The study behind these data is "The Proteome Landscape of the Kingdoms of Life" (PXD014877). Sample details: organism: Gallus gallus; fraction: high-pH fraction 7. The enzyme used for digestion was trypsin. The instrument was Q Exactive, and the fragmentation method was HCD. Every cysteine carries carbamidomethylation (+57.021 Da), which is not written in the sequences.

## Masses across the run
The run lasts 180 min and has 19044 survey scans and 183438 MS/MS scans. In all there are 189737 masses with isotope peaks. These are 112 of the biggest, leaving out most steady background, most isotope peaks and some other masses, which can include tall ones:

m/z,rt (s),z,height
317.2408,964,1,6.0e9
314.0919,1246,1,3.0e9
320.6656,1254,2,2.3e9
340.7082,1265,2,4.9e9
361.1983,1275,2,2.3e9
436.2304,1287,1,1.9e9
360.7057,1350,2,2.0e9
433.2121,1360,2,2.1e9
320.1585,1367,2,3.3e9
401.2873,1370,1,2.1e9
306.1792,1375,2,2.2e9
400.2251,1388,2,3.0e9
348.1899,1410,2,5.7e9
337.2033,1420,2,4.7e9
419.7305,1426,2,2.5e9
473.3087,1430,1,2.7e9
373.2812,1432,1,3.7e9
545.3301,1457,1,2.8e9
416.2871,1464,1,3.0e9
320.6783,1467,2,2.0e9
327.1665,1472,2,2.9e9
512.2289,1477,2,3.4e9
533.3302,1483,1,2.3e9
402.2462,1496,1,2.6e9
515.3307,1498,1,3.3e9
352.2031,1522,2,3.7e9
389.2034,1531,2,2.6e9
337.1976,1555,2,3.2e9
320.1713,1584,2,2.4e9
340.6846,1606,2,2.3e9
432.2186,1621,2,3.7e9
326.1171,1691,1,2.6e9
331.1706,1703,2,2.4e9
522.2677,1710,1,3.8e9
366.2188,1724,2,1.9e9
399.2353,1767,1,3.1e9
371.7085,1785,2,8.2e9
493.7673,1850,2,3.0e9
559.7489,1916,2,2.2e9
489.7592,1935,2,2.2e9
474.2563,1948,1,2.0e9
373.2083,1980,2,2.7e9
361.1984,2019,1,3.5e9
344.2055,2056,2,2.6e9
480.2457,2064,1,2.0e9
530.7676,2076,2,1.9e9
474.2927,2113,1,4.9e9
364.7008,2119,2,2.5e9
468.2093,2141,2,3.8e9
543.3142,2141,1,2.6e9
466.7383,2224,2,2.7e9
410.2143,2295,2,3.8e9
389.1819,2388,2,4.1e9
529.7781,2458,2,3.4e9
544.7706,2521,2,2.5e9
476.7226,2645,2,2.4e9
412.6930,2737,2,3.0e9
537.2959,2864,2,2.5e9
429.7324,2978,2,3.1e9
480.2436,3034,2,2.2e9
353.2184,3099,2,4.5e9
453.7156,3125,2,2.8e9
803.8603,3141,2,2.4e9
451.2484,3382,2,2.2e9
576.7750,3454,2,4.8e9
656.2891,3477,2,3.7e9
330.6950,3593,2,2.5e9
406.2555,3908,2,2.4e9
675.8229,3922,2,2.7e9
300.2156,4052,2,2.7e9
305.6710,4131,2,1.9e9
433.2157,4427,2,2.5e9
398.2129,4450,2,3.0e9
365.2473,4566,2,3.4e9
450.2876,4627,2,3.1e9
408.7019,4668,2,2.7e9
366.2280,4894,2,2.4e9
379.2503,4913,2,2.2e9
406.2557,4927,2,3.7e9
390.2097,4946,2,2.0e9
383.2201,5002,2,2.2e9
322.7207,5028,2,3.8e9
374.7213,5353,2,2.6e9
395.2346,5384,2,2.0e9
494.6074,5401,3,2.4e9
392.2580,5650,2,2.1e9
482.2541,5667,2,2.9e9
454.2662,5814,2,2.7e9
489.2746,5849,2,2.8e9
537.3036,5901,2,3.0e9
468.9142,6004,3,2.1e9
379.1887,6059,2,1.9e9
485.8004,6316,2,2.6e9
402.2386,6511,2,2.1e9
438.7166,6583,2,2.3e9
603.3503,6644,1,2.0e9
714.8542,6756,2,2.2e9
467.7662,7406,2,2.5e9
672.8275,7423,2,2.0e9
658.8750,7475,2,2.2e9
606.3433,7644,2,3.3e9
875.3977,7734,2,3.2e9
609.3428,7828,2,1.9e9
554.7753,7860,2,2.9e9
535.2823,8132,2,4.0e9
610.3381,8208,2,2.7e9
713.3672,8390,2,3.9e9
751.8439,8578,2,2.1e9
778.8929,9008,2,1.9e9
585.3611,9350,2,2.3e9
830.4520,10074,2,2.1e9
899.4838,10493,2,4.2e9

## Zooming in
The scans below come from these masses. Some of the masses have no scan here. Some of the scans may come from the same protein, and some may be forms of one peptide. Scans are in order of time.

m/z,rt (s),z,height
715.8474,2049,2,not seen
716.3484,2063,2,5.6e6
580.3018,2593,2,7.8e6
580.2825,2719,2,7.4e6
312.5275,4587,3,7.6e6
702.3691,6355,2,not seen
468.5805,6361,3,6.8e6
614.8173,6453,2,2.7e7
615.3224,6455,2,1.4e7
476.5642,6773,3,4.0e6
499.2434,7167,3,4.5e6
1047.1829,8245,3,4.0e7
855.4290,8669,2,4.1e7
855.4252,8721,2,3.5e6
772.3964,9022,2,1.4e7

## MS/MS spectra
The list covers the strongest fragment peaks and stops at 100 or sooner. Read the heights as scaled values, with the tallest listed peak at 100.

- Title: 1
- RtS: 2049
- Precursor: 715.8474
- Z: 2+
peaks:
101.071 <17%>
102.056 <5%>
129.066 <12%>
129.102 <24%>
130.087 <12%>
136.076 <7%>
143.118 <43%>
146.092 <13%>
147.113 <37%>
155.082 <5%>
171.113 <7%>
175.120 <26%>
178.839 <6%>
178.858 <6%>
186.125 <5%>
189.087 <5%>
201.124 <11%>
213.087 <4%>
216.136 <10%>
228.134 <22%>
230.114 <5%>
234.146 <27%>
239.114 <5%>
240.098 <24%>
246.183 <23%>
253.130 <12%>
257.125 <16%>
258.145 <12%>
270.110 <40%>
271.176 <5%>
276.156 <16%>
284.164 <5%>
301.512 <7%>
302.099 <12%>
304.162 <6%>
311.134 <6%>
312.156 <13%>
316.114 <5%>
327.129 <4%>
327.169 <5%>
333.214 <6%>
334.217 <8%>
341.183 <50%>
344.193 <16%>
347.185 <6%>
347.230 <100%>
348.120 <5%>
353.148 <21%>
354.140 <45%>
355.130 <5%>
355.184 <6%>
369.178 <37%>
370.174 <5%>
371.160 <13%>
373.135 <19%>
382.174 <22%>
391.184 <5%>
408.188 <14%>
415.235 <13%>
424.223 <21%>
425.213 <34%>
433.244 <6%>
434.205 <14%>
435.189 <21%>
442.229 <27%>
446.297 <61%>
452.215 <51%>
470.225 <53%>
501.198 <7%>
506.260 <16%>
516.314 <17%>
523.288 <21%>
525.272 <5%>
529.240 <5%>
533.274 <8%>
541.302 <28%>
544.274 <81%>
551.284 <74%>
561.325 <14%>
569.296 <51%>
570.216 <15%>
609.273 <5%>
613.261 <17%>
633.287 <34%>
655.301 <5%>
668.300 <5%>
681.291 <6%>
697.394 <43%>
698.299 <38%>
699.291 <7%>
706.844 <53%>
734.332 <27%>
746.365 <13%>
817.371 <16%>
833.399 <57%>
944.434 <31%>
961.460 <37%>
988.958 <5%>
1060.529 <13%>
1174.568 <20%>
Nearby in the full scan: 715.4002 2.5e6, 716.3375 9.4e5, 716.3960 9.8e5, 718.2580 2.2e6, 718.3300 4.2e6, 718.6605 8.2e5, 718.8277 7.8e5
Marked peaks: 147.113 y1, 276.156 y2, 391.184 y3, 633.287 y5, 746.365 y6, 833.399 y7, 961.460 y8, 1060.529 y9, 1174.568 y10, 257.125 b2, 129.102 y1-H2O, 130.087 y1-NH3, 258.145 y2-H2O, 944.434 y8-NH3, 239.114 b2-H2O, 240.098 b2-NH3, 354.140 b3-NH3, 668.300 b6-NH3, 101.071 a1, 706.844 p-H2O++, 373.135 internal QDE, 102.056 Imm-E
Candidates, best first:
  QQNVQSINQDEK (0.99)
From: WASH complex subunit 4 (WASHC4, A0A8V0YBS7)

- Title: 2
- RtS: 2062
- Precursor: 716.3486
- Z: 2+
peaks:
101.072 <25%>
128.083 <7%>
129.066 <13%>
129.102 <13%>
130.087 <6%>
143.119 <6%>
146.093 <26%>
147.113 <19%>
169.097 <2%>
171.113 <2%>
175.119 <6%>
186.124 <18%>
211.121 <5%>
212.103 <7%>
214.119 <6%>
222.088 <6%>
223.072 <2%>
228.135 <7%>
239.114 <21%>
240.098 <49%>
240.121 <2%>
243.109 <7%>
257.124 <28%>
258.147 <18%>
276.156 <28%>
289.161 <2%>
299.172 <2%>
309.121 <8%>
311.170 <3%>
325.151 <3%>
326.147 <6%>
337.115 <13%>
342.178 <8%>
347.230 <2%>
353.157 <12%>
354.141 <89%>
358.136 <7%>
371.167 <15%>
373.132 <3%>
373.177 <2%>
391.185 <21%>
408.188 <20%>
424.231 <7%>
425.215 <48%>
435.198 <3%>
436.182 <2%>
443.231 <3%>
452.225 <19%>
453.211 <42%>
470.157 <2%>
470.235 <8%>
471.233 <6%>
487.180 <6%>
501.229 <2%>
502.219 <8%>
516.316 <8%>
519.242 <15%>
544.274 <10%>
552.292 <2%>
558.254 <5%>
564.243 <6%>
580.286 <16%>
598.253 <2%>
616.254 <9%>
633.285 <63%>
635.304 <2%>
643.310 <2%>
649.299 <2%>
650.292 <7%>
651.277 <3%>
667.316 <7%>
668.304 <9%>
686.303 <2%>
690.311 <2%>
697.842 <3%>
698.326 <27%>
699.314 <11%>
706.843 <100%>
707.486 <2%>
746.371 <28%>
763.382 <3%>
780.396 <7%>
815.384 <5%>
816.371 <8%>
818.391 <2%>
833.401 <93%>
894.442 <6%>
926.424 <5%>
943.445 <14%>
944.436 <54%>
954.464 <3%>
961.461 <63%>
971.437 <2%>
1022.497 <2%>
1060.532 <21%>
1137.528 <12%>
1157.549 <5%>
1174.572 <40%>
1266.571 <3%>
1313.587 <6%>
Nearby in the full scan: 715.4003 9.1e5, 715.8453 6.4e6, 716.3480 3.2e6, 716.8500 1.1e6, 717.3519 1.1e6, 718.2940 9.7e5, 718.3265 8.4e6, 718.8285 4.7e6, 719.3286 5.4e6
Marked peaks: 147.113 y1, 276.156 y2, 391.185 y3, 519.242 y4, 633.285 y5, 746.371 y6, 833.401 y7, 961.461 y8, 1060.532 y9, 1174.572 y10, 257.124 b2, 371.167 b3, 470.235 b4, 129.102 y1-H2O, 130.087 y1-NH3, 258.147 y2-H2O, 373.177 y3-H2O, 501.229 y4-H2O, 502.219 y4-NH3, 616.254 y5-NH3, 815.384 y7-H2O, 816.371 y7-NH3, 943.445 y8-H2O, 944.436 y8-NH3, 1157.549 y10-NH3, 643.310 y11-NH3++, 239.114 b2-H2O, 240.098 b2-NH3, 353.157 b3-H2O, 354.141 b3-NH3, 452.225 b4-H2O, 453.211 b4-NH3, 580.286 b5-H2O, 667.316 b6-H2O, 668.304 b6-NH3, 780.396 b7-H2O, 894.442 b8-H2O, 1022.497 b9-H2O, 1137.528 b10-H2O, 1266.571 b11-H2O, 101.072 a1, 706.843 p-H2O++, 186.124 internal NV-CO, 214.119 internal NV, 228.135 internal VQ, 243.109 internal QN, 342.178 internal QNV, 358.136 internal NQD, 487.180 internal NQDE
Candidates, best first:
  QQNVQSINQDEK picked at isotope +1 (0.99)
From: WASH complex subunit 4 (WASHC4, A0A8V0YBS7)

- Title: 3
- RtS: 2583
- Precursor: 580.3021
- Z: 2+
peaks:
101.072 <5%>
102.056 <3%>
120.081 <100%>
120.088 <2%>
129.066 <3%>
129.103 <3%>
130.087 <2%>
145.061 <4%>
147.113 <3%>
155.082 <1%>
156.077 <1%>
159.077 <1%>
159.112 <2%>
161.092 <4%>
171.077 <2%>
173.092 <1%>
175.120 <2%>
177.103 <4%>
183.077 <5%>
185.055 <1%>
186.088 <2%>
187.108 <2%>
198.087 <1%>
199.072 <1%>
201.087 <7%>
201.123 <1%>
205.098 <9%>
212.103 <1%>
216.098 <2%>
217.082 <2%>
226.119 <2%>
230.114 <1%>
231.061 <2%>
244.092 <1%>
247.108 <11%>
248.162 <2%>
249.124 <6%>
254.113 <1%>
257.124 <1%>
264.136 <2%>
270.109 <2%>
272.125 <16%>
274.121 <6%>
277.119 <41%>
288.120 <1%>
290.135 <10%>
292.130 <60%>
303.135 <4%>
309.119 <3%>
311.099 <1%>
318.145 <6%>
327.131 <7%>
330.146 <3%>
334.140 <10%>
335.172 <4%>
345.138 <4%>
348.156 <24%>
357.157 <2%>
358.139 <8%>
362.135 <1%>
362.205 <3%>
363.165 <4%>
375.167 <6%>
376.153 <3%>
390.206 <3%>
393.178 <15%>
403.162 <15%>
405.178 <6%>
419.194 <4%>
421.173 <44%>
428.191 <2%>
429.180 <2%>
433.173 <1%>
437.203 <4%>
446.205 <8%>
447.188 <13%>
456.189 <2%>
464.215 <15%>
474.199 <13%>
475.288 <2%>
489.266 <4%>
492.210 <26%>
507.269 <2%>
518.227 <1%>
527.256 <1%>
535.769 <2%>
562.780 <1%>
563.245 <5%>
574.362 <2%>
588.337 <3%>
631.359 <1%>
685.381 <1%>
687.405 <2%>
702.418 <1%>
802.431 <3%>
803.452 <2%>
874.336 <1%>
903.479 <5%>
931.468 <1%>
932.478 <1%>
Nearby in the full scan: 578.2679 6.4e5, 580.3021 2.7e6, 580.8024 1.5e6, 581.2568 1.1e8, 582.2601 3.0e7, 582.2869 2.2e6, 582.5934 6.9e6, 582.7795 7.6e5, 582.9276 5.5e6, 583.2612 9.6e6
Marked peaks: 147.113 y1, 489.266 y4, 588.337 y5, 687.405 y6, 802.431 y7, 903.479 y8, 129.066 b2, 257.124 b3, 129.103 y1-H2O, 130.087 y1-NH3, 507.269 y9-H2O++, 101.072 a2, 102.056 Imm-E
Candidates, best first:
  AGQTDVVVNEK (0.90)
From: PMS1 homolog 1, mismatch repair system component (PMS1, A0A8V0YB15)

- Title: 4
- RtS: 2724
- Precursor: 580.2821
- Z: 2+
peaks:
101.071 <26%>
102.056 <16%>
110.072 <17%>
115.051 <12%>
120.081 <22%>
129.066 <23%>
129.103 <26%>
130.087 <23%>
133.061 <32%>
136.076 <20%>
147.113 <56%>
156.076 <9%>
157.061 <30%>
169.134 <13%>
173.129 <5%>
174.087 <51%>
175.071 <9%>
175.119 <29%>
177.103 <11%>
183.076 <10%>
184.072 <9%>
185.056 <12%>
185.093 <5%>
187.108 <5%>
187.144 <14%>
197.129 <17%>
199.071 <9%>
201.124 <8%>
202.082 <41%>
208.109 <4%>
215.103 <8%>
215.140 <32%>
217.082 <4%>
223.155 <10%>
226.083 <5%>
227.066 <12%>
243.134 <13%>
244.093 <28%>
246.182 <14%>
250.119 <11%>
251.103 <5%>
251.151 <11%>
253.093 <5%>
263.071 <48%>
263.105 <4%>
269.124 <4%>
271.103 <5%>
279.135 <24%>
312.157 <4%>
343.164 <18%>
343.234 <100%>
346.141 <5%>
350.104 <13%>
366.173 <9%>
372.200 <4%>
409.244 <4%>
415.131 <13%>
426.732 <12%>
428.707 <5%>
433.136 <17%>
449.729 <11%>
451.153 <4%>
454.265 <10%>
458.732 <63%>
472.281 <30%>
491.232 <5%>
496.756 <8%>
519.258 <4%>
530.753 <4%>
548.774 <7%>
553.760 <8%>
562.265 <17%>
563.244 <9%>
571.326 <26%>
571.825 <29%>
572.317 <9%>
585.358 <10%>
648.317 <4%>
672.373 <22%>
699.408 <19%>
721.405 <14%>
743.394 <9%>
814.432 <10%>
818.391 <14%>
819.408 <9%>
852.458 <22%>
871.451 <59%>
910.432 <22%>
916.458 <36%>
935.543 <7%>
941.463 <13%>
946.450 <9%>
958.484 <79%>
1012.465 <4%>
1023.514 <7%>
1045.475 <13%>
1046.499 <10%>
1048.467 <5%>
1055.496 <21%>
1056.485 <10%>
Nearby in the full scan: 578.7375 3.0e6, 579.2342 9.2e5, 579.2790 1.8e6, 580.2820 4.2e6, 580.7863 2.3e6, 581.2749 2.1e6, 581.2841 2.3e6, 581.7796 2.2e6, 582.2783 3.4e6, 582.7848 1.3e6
Marked peaks: 147.113 y1, 246.182 y2, 343.234 y3, 472.281 y4, 585.358 y5, 699.408 y6, 814.432 y7, 871.451 y8, 958.484 y9, 202.082 b2, 129.103 y1-H2O, 130.087 y1-NH3, 454.265 y4-H2O, 941.463 y9-NH3, 184.072 b2-H2O, 185.056 b2-NH3, 271.103 b3-H2O, 174.087 a2, 343.164 internal DNL, 102.056 Imm-E
Candidates, best first:
  NSSGDNLEPVK (0.99)
From: PMS1 homolog 1, mismatch repair system component (PMS1, A0A8V0YB15)

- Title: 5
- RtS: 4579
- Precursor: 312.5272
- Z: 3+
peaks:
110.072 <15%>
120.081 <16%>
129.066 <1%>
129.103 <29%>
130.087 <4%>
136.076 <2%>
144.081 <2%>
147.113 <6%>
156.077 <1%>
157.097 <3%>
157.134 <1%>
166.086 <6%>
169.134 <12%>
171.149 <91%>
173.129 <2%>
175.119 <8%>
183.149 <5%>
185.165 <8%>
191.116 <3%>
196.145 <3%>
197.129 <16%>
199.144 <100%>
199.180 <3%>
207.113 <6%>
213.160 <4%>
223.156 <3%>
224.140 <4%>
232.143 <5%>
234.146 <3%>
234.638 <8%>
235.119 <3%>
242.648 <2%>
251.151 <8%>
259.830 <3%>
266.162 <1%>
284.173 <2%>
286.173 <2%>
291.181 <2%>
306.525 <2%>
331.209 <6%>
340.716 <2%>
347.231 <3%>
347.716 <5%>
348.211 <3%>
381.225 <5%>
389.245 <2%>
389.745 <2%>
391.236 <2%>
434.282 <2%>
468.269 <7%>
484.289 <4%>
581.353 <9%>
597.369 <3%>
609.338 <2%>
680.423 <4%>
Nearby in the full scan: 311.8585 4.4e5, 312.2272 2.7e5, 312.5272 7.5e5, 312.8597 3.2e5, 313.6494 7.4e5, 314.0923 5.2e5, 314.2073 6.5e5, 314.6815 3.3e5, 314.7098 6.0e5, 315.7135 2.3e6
Marked peaks: 147.113 y1, 234.146 y2, 347.231 y3, 484.289 y4, 242.648 y4++, 597.369 y5, 347.716 y6++, 129.103 y1-H2O, 130.087 y1-NH3, 224.140 b2-H2O, 434.282 b4-H2O, 286.173 b5-H2O++, 306.525 p-H2O+++, 110.072 Imm-H
Candidates, best first:
  QLPLHLSK (0.85)
From: PMS1 homolog 1, mismatch repair system component (PMS1, A0A8V0YB15)
Probable second peptide in the scan: GVPVLHVGR [z=3] - 157.097 b2, 175.119 y1, 232.143 y2, 331.209 y3, 468.269 y4, 581.353 y5, 680.423 y6

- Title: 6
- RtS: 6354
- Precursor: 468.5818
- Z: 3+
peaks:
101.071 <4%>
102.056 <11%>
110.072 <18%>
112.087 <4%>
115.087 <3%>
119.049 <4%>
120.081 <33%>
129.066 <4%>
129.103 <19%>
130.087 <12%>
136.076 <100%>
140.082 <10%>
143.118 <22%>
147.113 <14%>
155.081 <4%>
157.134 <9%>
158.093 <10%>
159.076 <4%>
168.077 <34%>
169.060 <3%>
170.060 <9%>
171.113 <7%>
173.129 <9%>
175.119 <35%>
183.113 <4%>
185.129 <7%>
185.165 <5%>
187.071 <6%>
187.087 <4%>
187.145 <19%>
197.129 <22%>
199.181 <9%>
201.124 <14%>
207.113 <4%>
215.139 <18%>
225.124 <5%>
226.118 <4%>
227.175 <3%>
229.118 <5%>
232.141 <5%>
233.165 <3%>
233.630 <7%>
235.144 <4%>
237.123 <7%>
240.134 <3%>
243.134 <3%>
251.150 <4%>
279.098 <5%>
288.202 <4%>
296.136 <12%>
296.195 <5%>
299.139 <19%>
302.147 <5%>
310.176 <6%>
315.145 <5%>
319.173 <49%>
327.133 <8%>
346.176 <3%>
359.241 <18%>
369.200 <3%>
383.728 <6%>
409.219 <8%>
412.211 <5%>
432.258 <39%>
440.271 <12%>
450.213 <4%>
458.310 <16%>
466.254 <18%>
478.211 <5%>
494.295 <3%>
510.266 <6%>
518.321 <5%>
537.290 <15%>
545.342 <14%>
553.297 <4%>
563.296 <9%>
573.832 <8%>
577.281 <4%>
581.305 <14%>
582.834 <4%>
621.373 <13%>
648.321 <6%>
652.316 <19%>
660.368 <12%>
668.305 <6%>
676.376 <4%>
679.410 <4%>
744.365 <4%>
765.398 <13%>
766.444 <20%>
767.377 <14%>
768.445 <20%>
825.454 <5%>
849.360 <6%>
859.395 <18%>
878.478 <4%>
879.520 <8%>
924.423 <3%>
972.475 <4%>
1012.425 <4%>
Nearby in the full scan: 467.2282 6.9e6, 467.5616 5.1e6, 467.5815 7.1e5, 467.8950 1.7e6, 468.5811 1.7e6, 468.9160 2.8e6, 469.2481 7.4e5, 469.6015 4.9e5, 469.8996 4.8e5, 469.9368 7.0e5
Marked peaks: 175.119 y1, 232.141 y2, 319.173 y3, 432.258 y4, 545.342 y5, 660.368 y6, 159.076 b2, 296.136 b3, 409.219 b4, 510.266 b5, 581.305 b6, 744.365 b7, 859.395 b8, 972.475 b9, 158.093 y1-NH3, 302.147 y3-NH3, 563.296 b6-H2O, 110.072 Imm-H, 112.087 Imm-R-NH3, 136.076 Imm-Y
Candidates, best first:
  TGHITAYDLISGR (0.99)
From: PMS1 homolog 1, mismatch repair system component (PMS1, A0A8V0YB15)
Probable second peptide in the scan: YYVTIIDAPGHR [z=3] - 327.133 b2, 369.200 y3, 466.254 y4, 537.290 y5, 652.316 y6, 765.398 y7

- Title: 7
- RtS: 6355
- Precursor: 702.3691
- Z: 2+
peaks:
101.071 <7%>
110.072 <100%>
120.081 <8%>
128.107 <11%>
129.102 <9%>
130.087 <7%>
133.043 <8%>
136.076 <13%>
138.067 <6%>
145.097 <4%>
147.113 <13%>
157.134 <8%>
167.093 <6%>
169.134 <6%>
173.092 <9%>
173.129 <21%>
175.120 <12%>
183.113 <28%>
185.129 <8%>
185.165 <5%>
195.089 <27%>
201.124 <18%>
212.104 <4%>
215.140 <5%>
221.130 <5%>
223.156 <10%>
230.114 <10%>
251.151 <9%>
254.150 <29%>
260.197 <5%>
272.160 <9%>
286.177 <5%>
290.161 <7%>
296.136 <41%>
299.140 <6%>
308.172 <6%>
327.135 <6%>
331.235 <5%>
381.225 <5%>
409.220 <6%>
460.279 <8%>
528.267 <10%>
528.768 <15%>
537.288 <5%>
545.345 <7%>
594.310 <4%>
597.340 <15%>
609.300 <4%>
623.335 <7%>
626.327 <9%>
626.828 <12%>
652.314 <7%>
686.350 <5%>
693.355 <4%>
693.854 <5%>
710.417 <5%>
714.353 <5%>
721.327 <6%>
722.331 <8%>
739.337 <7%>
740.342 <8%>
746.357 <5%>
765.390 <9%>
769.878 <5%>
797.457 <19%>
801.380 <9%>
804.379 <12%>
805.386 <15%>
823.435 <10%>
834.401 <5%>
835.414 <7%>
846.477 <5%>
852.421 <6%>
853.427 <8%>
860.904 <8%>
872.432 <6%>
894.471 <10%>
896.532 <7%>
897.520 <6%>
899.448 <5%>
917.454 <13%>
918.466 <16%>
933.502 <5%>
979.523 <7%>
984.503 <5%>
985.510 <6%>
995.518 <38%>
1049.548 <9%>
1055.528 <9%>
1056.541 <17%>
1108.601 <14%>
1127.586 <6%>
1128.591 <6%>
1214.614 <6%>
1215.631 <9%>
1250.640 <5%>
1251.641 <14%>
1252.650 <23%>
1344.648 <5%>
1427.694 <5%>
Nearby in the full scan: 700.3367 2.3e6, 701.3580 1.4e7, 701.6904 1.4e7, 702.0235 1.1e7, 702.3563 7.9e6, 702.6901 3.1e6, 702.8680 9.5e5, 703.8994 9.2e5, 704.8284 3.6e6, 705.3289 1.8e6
Same neutral mass as scan 6, at another charge and at about the same time. Recurring here: scan 6's b3, b4, y1 and y5.
Marked peaks: 175.120 y1, 545.345 y5, 823.435 y7, 894.471 y8, 995.518 y9, 1108.601 y10, 623.335 y11++, 296.136 b3, 409.220 b4, 381.225 a4, 693.854 p-NH3++, 286.177 internal ITA, 308.172 internal GHI, 110.072 Imm-H, 136.076 Imm-Y
Candidates, best first:
  TGHITAYDLISGR (0.99)
From: PMS1 homolog 1, mismatch repair system component (PMS1, A0A8V0YB15)

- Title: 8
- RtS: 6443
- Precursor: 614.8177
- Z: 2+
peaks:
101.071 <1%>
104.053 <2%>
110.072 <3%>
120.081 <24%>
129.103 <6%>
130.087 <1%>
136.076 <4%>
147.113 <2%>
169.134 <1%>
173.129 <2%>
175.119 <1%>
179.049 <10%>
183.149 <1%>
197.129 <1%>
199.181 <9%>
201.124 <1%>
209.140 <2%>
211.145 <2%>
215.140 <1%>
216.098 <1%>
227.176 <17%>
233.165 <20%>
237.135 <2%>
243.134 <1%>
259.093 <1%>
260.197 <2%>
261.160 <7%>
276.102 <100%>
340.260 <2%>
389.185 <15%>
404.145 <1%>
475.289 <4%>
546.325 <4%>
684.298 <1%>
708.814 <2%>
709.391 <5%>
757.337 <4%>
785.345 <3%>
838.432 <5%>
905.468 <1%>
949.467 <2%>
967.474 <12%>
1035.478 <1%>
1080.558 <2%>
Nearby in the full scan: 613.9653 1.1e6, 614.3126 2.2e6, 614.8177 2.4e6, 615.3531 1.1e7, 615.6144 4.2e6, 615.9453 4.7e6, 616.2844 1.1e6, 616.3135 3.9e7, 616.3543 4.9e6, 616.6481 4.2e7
Marked peaks: 147.113 y1, 260.197 y2, 475.289 y4, 546.325 y5, 709.391 y6, 838.432 y7, 967.474 y8, 1080.558 y9, 261.160 b2, 129.103 y1-H2O, 130.087 y1-NH3, 949.467 y8-H2O, 233.165 a2, 101.071 Imm-Q, 120.081 Imm-F, 136.076 Imm-Y
Candidates, best first:
  FLEEYASQLK picked at isotope +1 (0.99)
From: WASH complex subunit 4 (WASHC4, A0A8V0YBS7)

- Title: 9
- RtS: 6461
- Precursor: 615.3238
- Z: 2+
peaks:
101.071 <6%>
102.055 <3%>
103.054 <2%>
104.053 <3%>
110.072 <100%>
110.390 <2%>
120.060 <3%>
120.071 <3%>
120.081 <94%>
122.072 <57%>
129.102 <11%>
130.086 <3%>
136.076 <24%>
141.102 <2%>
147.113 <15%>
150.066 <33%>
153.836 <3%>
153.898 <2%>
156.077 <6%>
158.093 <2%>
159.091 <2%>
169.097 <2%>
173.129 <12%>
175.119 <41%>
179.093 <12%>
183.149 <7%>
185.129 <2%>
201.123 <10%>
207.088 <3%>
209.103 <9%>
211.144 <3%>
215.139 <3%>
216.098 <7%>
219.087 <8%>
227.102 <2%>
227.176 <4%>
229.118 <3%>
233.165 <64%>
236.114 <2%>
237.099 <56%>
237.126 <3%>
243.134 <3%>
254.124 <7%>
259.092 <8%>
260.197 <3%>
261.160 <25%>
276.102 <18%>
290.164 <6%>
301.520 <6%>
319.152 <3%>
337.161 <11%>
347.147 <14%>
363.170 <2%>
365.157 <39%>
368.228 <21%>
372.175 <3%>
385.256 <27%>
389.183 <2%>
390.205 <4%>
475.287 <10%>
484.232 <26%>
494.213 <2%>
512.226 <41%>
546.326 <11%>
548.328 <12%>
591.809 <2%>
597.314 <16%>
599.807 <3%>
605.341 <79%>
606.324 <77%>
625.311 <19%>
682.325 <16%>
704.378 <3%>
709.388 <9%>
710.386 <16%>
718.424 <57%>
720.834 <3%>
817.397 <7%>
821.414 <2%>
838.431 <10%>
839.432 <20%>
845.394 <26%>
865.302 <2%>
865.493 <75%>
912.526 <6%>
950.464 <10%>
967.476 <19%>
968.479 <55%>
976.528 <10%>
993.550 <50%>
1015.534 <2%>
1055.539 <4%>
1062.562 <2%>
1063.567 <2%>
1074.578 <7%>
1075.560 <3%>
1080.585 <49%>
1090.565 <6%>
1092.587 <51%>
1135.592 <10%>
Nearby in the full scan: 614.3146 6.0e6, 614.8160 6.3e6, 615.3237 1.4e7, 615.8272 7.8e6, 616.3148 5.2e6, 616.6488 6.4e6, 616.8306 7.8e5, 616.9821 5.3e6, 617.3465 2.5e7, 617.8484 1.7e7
Marked peaks: 147.113 y1, 260.197 y2, 475.287 y4, 546.326 y5, 709.388 y6, 838.431 y7, 967.476 y8, 261.160 b2, 390.205 b3, 129.102 y1-H2O, 130.086 y1-NH3, 233.165 a2, 101.071 Imm-Q, 102.055 Imm-E, 120.081 Imm-F, 136.076 Imm-Y, 710.386 y6 isotope, 839.432 y7 isotope, 968.479 y8 isotope
Candidates, best first:
  FLEEYASQLK picked at isotope +2 (0.85)
From: WASH complex subunit 4 (WASHC4, A0A8V0YBS7)

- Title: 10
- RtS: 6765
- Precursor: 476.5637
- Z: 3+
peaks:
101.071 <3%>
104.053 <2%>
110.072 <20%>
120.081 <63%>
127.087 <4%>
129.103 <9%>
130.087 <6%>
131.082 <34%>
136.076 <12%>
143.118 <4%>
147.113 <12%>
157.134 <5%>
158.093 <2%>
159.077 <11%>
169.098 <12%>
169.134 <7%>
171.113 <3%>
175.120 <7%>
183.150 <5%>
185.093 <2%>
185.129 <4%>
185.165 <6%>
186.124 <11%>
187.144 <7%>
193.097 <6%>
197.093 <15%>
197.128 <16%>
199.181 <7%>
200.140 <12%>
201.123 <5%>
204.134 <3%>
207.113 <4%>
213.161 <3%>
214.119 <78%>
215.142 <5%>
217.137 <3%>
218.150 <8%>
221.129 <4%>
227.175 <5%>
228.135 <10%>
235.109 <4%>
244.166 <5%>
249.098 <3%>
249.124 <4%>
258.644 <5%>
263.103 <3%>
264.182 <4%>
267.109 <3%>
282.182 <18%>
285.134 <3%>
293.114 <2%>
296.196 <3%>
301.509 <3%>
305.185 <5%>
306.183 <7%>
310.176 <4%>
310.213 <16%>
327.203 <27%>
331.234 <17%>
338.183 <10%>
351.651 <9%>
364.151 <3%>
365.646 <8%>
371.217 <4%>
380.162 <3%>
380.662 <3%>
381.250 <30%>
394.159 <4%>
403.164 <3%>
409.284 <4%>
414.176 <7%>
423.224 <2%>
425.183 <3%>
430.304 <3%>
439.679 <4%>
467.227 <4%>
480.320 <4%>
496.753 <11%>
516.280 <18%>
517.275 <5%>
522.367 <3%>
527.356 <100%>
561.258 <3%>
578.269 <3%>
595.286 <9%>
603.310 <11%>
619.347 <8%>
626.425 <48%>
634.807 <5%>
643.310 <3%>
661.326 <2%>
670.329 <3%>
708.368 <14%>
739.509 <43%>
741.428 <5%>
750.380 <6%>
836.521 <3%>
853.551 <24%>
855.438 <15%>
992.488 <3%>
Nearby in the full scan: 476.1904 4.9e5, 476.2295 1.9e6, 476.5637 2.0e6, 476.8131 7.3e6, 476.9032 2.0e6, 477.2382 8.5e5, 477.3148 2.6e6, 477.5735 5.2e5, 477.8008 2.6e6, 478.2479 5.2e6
Marked peaks: 175.120 y1, 338.183 y2, 467.227 y3, 595.286 y4, 708.368 y5, 855.438 y6, 992.488 y7, 496.753 y7++, 634.807 y9++, 670.329 y10++, 159.077 b2, 158.093 y1-NH3, 661.326 y10-H2O++, 131.082 a2, 414.176 internal FEH, 101.071 Imm-Q, 110.072 Imm-H, 120.081 Imm-F, 136.076 Imm-Y
Candidates, best first:
  SAFEHFIQEYR picked at isotope +1 (0.99)
From: PMS1 homolog 1, mismatch repair system component (PMS1, A0A8V0YB15)

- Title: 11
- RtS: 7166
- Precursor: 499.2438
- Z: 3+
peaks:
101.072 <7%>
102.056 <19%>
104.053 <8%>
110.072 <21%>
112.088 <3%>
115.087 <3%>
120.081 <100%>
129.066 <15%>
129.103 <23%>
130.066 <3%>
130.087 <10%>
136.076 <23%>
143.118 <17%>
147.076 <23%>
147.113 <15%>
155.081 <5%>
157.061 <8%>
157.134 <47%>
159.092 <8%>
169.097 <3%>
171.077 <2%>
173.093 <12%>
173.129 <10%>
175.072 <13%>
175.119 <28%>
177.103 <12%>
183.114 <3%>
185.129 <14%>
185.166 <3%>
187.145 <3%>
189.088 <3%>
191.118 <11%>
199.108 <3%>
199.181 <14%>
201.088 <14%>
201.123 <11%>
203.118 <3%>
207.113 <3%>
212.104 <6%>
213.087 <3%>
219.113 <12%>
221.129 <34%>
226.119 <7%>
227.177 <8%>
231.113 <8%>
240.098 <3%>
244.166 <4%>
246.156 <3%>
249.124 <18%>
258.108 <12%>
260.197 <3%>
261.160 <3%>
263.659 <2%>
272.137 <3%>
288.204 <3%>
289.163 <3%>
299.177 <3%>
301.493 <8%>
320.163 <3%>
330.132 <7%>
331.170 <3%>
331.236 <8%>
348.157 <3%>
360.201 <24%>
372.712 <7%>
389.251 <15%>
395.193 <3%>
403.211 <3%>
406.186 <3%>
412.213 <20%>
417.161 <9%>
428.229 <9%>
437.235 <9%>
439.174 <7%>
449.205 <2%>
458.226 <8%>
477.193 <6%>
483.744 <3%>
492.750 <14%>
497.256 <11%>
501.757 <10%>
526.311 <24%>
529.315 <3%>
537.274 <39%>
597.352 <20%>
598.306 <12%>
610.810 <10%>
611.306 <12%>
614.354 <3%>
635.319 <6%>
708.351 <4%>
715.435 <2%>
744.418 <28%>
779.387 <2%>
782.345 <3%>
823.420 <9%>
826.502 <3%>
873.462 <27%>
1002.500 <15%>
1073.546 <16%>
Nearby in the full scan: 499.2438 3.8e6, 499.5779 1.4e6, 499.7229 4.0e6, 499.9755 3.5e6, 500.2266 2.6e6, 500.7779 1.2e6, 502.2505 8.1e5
Marked peaks: 175.119 y1, 288.204 y2, 389.251 y3, 526.311 y4, 263.659 y4++, 597.352 y5, 299.177 y5++, 744.418 y6, 372.712 y6++, 873.462 y7, 437.235 y7++, 1002.500 y8, 501.757 y8++, 1073.546 y9, 537.274 y9++, 610.810 y10++, 175.072 b2, 428.229 y7-H2O++, 492.750 y8-H2O++, 157.061 b2-H2O, 258.108 b3-H2O, 147.076 a2, 171.077 internal ST-H2O, 173.093 internal AE-CO, 189.088 internal ST, 191.118 internal FA-CO, 201.088 internal AE, 219.113 internal FA, 221.129 internal TF-CO, 231.113 internal TF-H2O, 249.124 internal TF, 320.163 internal TFA, 330.132 internal AEE, 348.157 internal FAE, 449.205 internal TFAE, 102.056 Imm-E, 110.072 Imm-H, 112.088 Imm-R-NH3, 120.081 Imm-F
Candidates, best first:
  SSTFAEEFAHTLR (0.99)
From: WASH complex subunit 4 (WASHC4, A0A8V0YBS7)

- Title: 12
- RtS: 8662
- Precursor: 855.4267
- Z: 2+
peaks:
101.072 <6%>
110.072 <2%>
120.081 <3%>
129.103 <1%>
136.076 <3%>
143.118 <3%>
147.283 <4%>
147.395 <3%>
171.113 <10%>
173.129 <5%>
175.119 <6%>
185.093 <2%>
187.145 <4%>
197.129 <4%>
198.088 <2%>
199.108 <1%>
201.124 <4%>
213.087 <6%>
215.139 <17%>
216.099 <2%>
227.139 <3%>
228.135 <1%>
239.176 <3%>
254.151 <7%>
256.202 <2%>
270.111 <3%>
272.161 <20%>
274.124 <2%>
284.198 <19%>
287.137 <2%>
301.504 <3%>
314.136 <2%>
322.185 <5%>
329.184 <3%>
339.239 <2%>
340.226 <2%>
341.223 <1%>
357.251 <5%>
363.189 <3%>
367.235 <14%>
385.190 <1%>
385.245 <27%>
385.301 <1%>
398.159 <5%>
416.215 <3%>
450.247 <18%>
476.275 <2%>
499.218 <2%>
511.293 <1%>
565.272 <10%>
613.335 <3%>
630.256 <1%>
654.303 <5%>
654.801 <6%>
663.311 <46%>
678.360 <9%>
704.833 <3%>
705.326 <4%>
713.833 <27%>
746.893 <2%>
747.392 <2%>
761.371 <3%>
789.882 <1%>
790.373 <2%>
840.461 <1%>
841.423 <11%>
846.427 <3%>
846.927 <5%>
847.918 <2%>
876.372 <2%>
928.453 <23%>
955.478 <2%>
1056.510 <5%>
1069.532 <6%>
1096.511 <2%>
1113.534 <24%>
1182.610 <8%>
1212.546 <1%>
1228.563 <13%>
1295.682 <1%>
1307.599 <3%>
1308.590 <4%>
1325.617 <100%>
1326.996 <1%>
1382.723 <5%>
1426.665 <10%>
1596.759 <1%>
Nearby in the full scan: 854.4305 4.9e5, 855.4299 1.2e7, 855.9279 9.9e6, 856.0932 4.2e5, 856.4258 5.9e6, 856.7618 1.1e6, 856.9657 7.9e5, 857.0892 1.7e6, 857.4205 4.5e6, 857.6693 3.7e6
Marked peaks: 175.119 y1, 322.185 y2, 450.247 y3, 565.272 y4, 678.360 y5, 841.423 y6, 928.453 y7, 1056.510 y8, 1113.534 y9, 1228.563 y10, 1325.617 y11, 663.311 y11++, 1426.665 y12, 713.833 y12++, 1596.759 y14, 171.113 b2, 284.198 b3, 385.245 b4, 1096.511 y9-NH3, 1307.599 y11-H2O, 1308.590 y11-NH3, 654.303 y11-H2O++, 654.801 y11-NH3++, 704.833 y12-H2O++, 705.326 y12-NH3++, 761.371 y13-H2O++, 789.882 y14-H2O++, 790.373 y14-NH3++, 367.235 b4-H2O, 143.118 a2, 256.202 a3, 357.251 a4, 846.427 p-H2O++, 185.093 internal PD-CO, 187.145 internal IT-CO, 197.129 internal IT-H2O, 198.088 internal QS-H2O, 199.108 internal TP, 213.087 internal PD, 215.139 internal IT, 216.099 internal QS, 254.151 internal GIT-H2O, 270.111 internal PDG, 272.161 internal GIT, 314.136 internal TPD, 101.072 Imm-Q, 120.081 Imm-F, 136.076 Imm-Y, 846.927 p-H2O++ isotope
Candidates, best first:
  LGITPDGQSYLDQFR (0.95)
From: WASH complex subunit 4 (WASHC4, A0A8V0YBS7)
Probable second peptide in the scan: SLQSILNDNLHLSEK [z=2] - 201.124 b2, 329.184 b3, 363.189 y3, 416.215 b4, 476.275 y4, 613.335 y5, 840.461 y7, 1069.532 y9, 1182.610 y10, 1382.723 y12

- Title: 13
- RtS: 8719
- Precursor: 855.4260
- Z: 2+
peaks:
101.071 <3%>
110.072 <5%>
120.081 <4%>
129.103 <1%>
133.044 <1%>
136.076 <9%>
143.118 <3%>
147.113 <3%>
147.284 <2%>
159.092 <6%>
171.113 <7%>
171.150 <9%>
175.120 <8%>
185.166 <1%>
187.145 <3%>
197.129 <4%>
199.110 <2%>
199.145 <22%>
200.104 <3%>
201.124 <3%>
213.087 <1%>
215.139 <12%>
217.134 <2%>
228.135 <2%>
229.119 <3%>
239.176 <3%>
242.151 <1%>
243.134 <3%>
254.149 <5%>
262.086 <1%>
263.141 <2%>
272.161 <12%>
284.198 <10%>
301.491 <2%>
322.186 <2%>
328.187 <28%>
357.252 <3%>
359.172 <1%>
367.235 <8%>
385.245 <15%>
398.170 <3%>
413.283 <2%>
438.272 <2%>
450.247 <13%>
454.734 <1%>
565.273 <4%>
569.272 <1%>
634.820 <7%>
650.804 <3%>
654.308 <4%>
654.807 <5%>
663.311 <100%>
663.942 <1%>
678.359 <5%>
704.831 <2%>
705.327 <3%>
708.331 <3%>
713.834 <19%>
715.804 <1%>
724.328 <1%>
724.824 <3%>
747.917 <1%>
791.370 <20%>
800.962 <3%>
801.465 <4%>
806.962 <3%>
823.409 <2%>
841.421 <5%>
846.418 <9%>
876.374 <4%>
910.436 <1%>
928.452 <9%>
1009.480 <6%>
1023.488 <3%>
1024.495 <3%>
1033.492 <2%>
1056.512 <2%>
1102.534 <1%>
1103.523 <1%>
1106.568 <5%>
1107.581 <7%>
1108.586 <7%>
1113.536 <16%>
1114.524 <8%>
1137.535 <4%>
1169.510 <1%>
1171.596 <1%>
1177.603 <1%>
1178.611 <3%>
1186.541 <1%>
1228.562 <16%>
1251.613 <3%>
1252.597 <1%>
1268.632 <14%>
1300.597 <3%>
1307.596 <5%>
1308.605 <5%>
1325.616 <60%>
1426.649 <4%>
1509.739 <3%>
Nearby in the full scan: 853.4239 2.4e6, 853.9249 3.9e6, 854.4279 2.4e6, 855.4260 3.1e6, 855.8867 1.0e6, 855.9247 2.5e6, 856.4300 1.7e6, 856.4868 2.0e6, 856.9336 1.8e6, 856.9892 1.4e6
The same precursor as scan 12. Recurring here: scan 12's y6, y7, y8, y9, y10, y11, y11++ and y12++.
Marked peaks: 175.120 y1, 322.186 y2, 450.247 y3, 565.273 y4, 678.359 y5, 841.421 y6, 928.452 y7, 1056.512 y8, 1113.536 y9, 1228.562 y10, 1325.616 y11, 663.311 y11++, 713.834 y12++, 171.113 b2, 284.198 b3, 385.245 b4, 823.409 y6-H2O, 910.436 y7-H2O, 1307.596 y11-H2O, 654.308 y11-H2O++, 704.831 y12-H2O++, 705.327 y12-NH3++, 367.235 b4-H2O, 143.118 a2, 357.252 a4, 846.418 p-H2O++, 187.145 internal IT-CO, 197.129 internal IT-H2O, 201.124 internal LD-CO, 213.087 internal PD, 215.139 internal IT, 229.119 internal LD, 254.149 internal GIT-H2O, 272.161 internal GIT, 398.170 internal PDGQ, 101.071 Imm-Q, 120.081 Imm-F, 136.076 Imm-Y, 654.807 y11-H2O++ isotope, 1308.605 y11-H2O isotope
Candidates, best first:
  LGITPDGQSYLDQFR (0.95)
From: WASH complex subunit 4 (WASHC4, A0A8V0YBS7)

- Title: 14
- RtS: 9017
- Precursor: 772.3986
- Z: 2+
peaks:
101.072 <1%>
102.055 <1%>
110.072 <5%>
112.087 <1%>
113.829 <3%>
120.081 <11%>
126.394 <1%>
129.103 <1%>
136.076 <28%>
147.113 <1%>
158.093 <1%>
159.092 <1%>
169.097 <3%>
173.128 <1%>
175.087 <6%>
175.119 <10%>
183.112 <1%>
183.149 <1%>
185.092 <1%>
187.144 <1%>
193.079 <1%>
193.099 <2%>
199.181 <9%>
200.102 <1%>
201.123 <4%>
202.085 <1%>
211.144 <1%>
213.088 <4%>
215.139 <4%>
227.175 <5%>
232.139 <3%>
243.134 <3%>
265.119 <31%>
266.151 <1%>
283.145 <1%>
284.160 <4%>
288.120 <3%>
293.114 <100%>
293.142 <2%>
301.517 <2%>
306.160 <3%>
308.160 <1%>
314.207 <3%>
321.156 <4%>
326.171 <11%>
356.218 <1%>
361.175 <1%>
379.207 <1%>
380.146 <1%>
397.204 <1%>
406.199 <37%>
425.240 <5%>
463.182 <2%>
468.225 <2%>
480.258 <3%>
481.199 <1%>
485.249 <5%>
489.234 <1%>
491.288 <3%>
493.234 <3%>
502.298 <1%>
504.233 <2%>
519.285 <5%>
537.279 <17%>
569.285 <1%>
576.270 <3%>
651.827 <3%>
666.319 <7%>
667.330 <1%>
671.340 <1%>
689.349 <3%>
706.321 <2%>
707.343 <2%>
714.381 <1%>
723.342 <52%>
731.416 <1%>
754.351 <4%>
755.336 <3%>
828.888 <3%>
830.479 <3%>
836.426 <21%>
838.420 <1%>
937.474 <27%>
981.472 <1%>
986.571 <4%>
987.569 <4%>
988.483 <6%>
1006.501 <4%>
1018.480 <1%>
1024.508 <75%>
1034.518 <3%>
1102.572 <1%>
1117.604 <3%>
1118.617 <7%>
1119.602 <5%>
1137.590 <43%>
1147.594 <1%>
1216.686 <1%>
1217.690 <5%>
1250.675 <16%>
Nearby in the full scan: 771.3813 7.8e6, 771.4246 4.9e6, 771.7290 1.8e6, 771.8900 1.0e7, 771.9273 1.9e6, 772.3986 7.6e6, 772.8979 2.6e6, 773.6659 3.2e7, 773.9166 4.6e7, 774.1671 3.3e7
Marked peaks: 175.119 y1, 232.139 y2, 379.207 y3, 480.258 y4, 537.279 y5, 666.319 y6, 723.342 y7, 836.426 y8, 937.474 y9, 1024.508 y10, 1137.590 y11, 1250.675 y12, 293.114 b2, 406.199 b3, 519.285 b4, 1006.501 b9, 158.093 y1-NH3, 706.321 y7-NH3, 689.349 b6-H2O, 265.119 a2, 491.288 a4, 173.128 internal LS-CO, 183.112 internal LS-H2O, 187.144 internal TL-CO, 199.181 internal IL-CO, 201.123 internal LS, 215.139 internal TL, 227.175 internal IL, 243.134 internal EI, 288.120 internal EGT, 314.207 internal ILS, 356.218 internal EIL, 102.055 Imm-E, 112.087 Imm-R-NH3, 120.081 Imm-F, 136.076 Imm-Y
Candidates, best first:
  YEILSTLGEGTFGR picked at isotope +1 (0.90)

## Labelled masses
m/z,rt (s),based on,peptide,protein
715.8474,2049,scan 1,QQNVQSINQDEK,WASHC4
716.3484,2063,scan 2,QQNVQSINQDEK picked at isotope +1,WASHC4
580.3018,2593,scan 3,AGQTDVVVNEK,PMS1
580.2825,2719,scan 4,NSSGDNLEPVK,PMS1
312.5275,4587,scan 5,QLPLHLSK,PMS1
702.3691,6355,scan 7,TGHITAYDLISGR,PMS1
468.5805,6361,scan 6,TGHITAYDLISGR,PMS1
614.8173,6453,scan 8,FLEEYASQLK picked at isotope +1,WASHC4
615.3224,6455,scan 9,FLEEYASQLK picked at isotope +2,WASHC4
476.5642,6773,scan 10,SAFEHFIQEYR picked at isotope +1,PMS1
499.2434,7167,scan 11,SSTFAEEFAHTLR,WASHC4
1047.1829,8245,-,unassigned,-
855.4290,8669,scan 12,LGITPDGQSYLDQFR,WASHC4
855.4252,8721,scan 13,LGITPDGQSYLDQFR,WASHC4
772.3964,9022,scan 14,YEILSTLGEGTFGR picked at isotope +1,-

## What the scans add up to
- Scans 1, 2, 8, 9, 11, 12 and 13: 4 peptides of WASH complex subunit 4 (WASHC4, A0A8V0YBS7). These scans cover residues 34-43, 281-293, 899-913 and 1090-1101 of its 1173 residues.
- Scans 3, 4, 5, 6, 7 and 10: 5 peptides of PMS1 homolog 1, mismatch repair system component (PMS1, A0A8V0YB15). These scans cover residues 363-373, 502-512, 553-565, 572-582 and 873-880 of its 920 residues.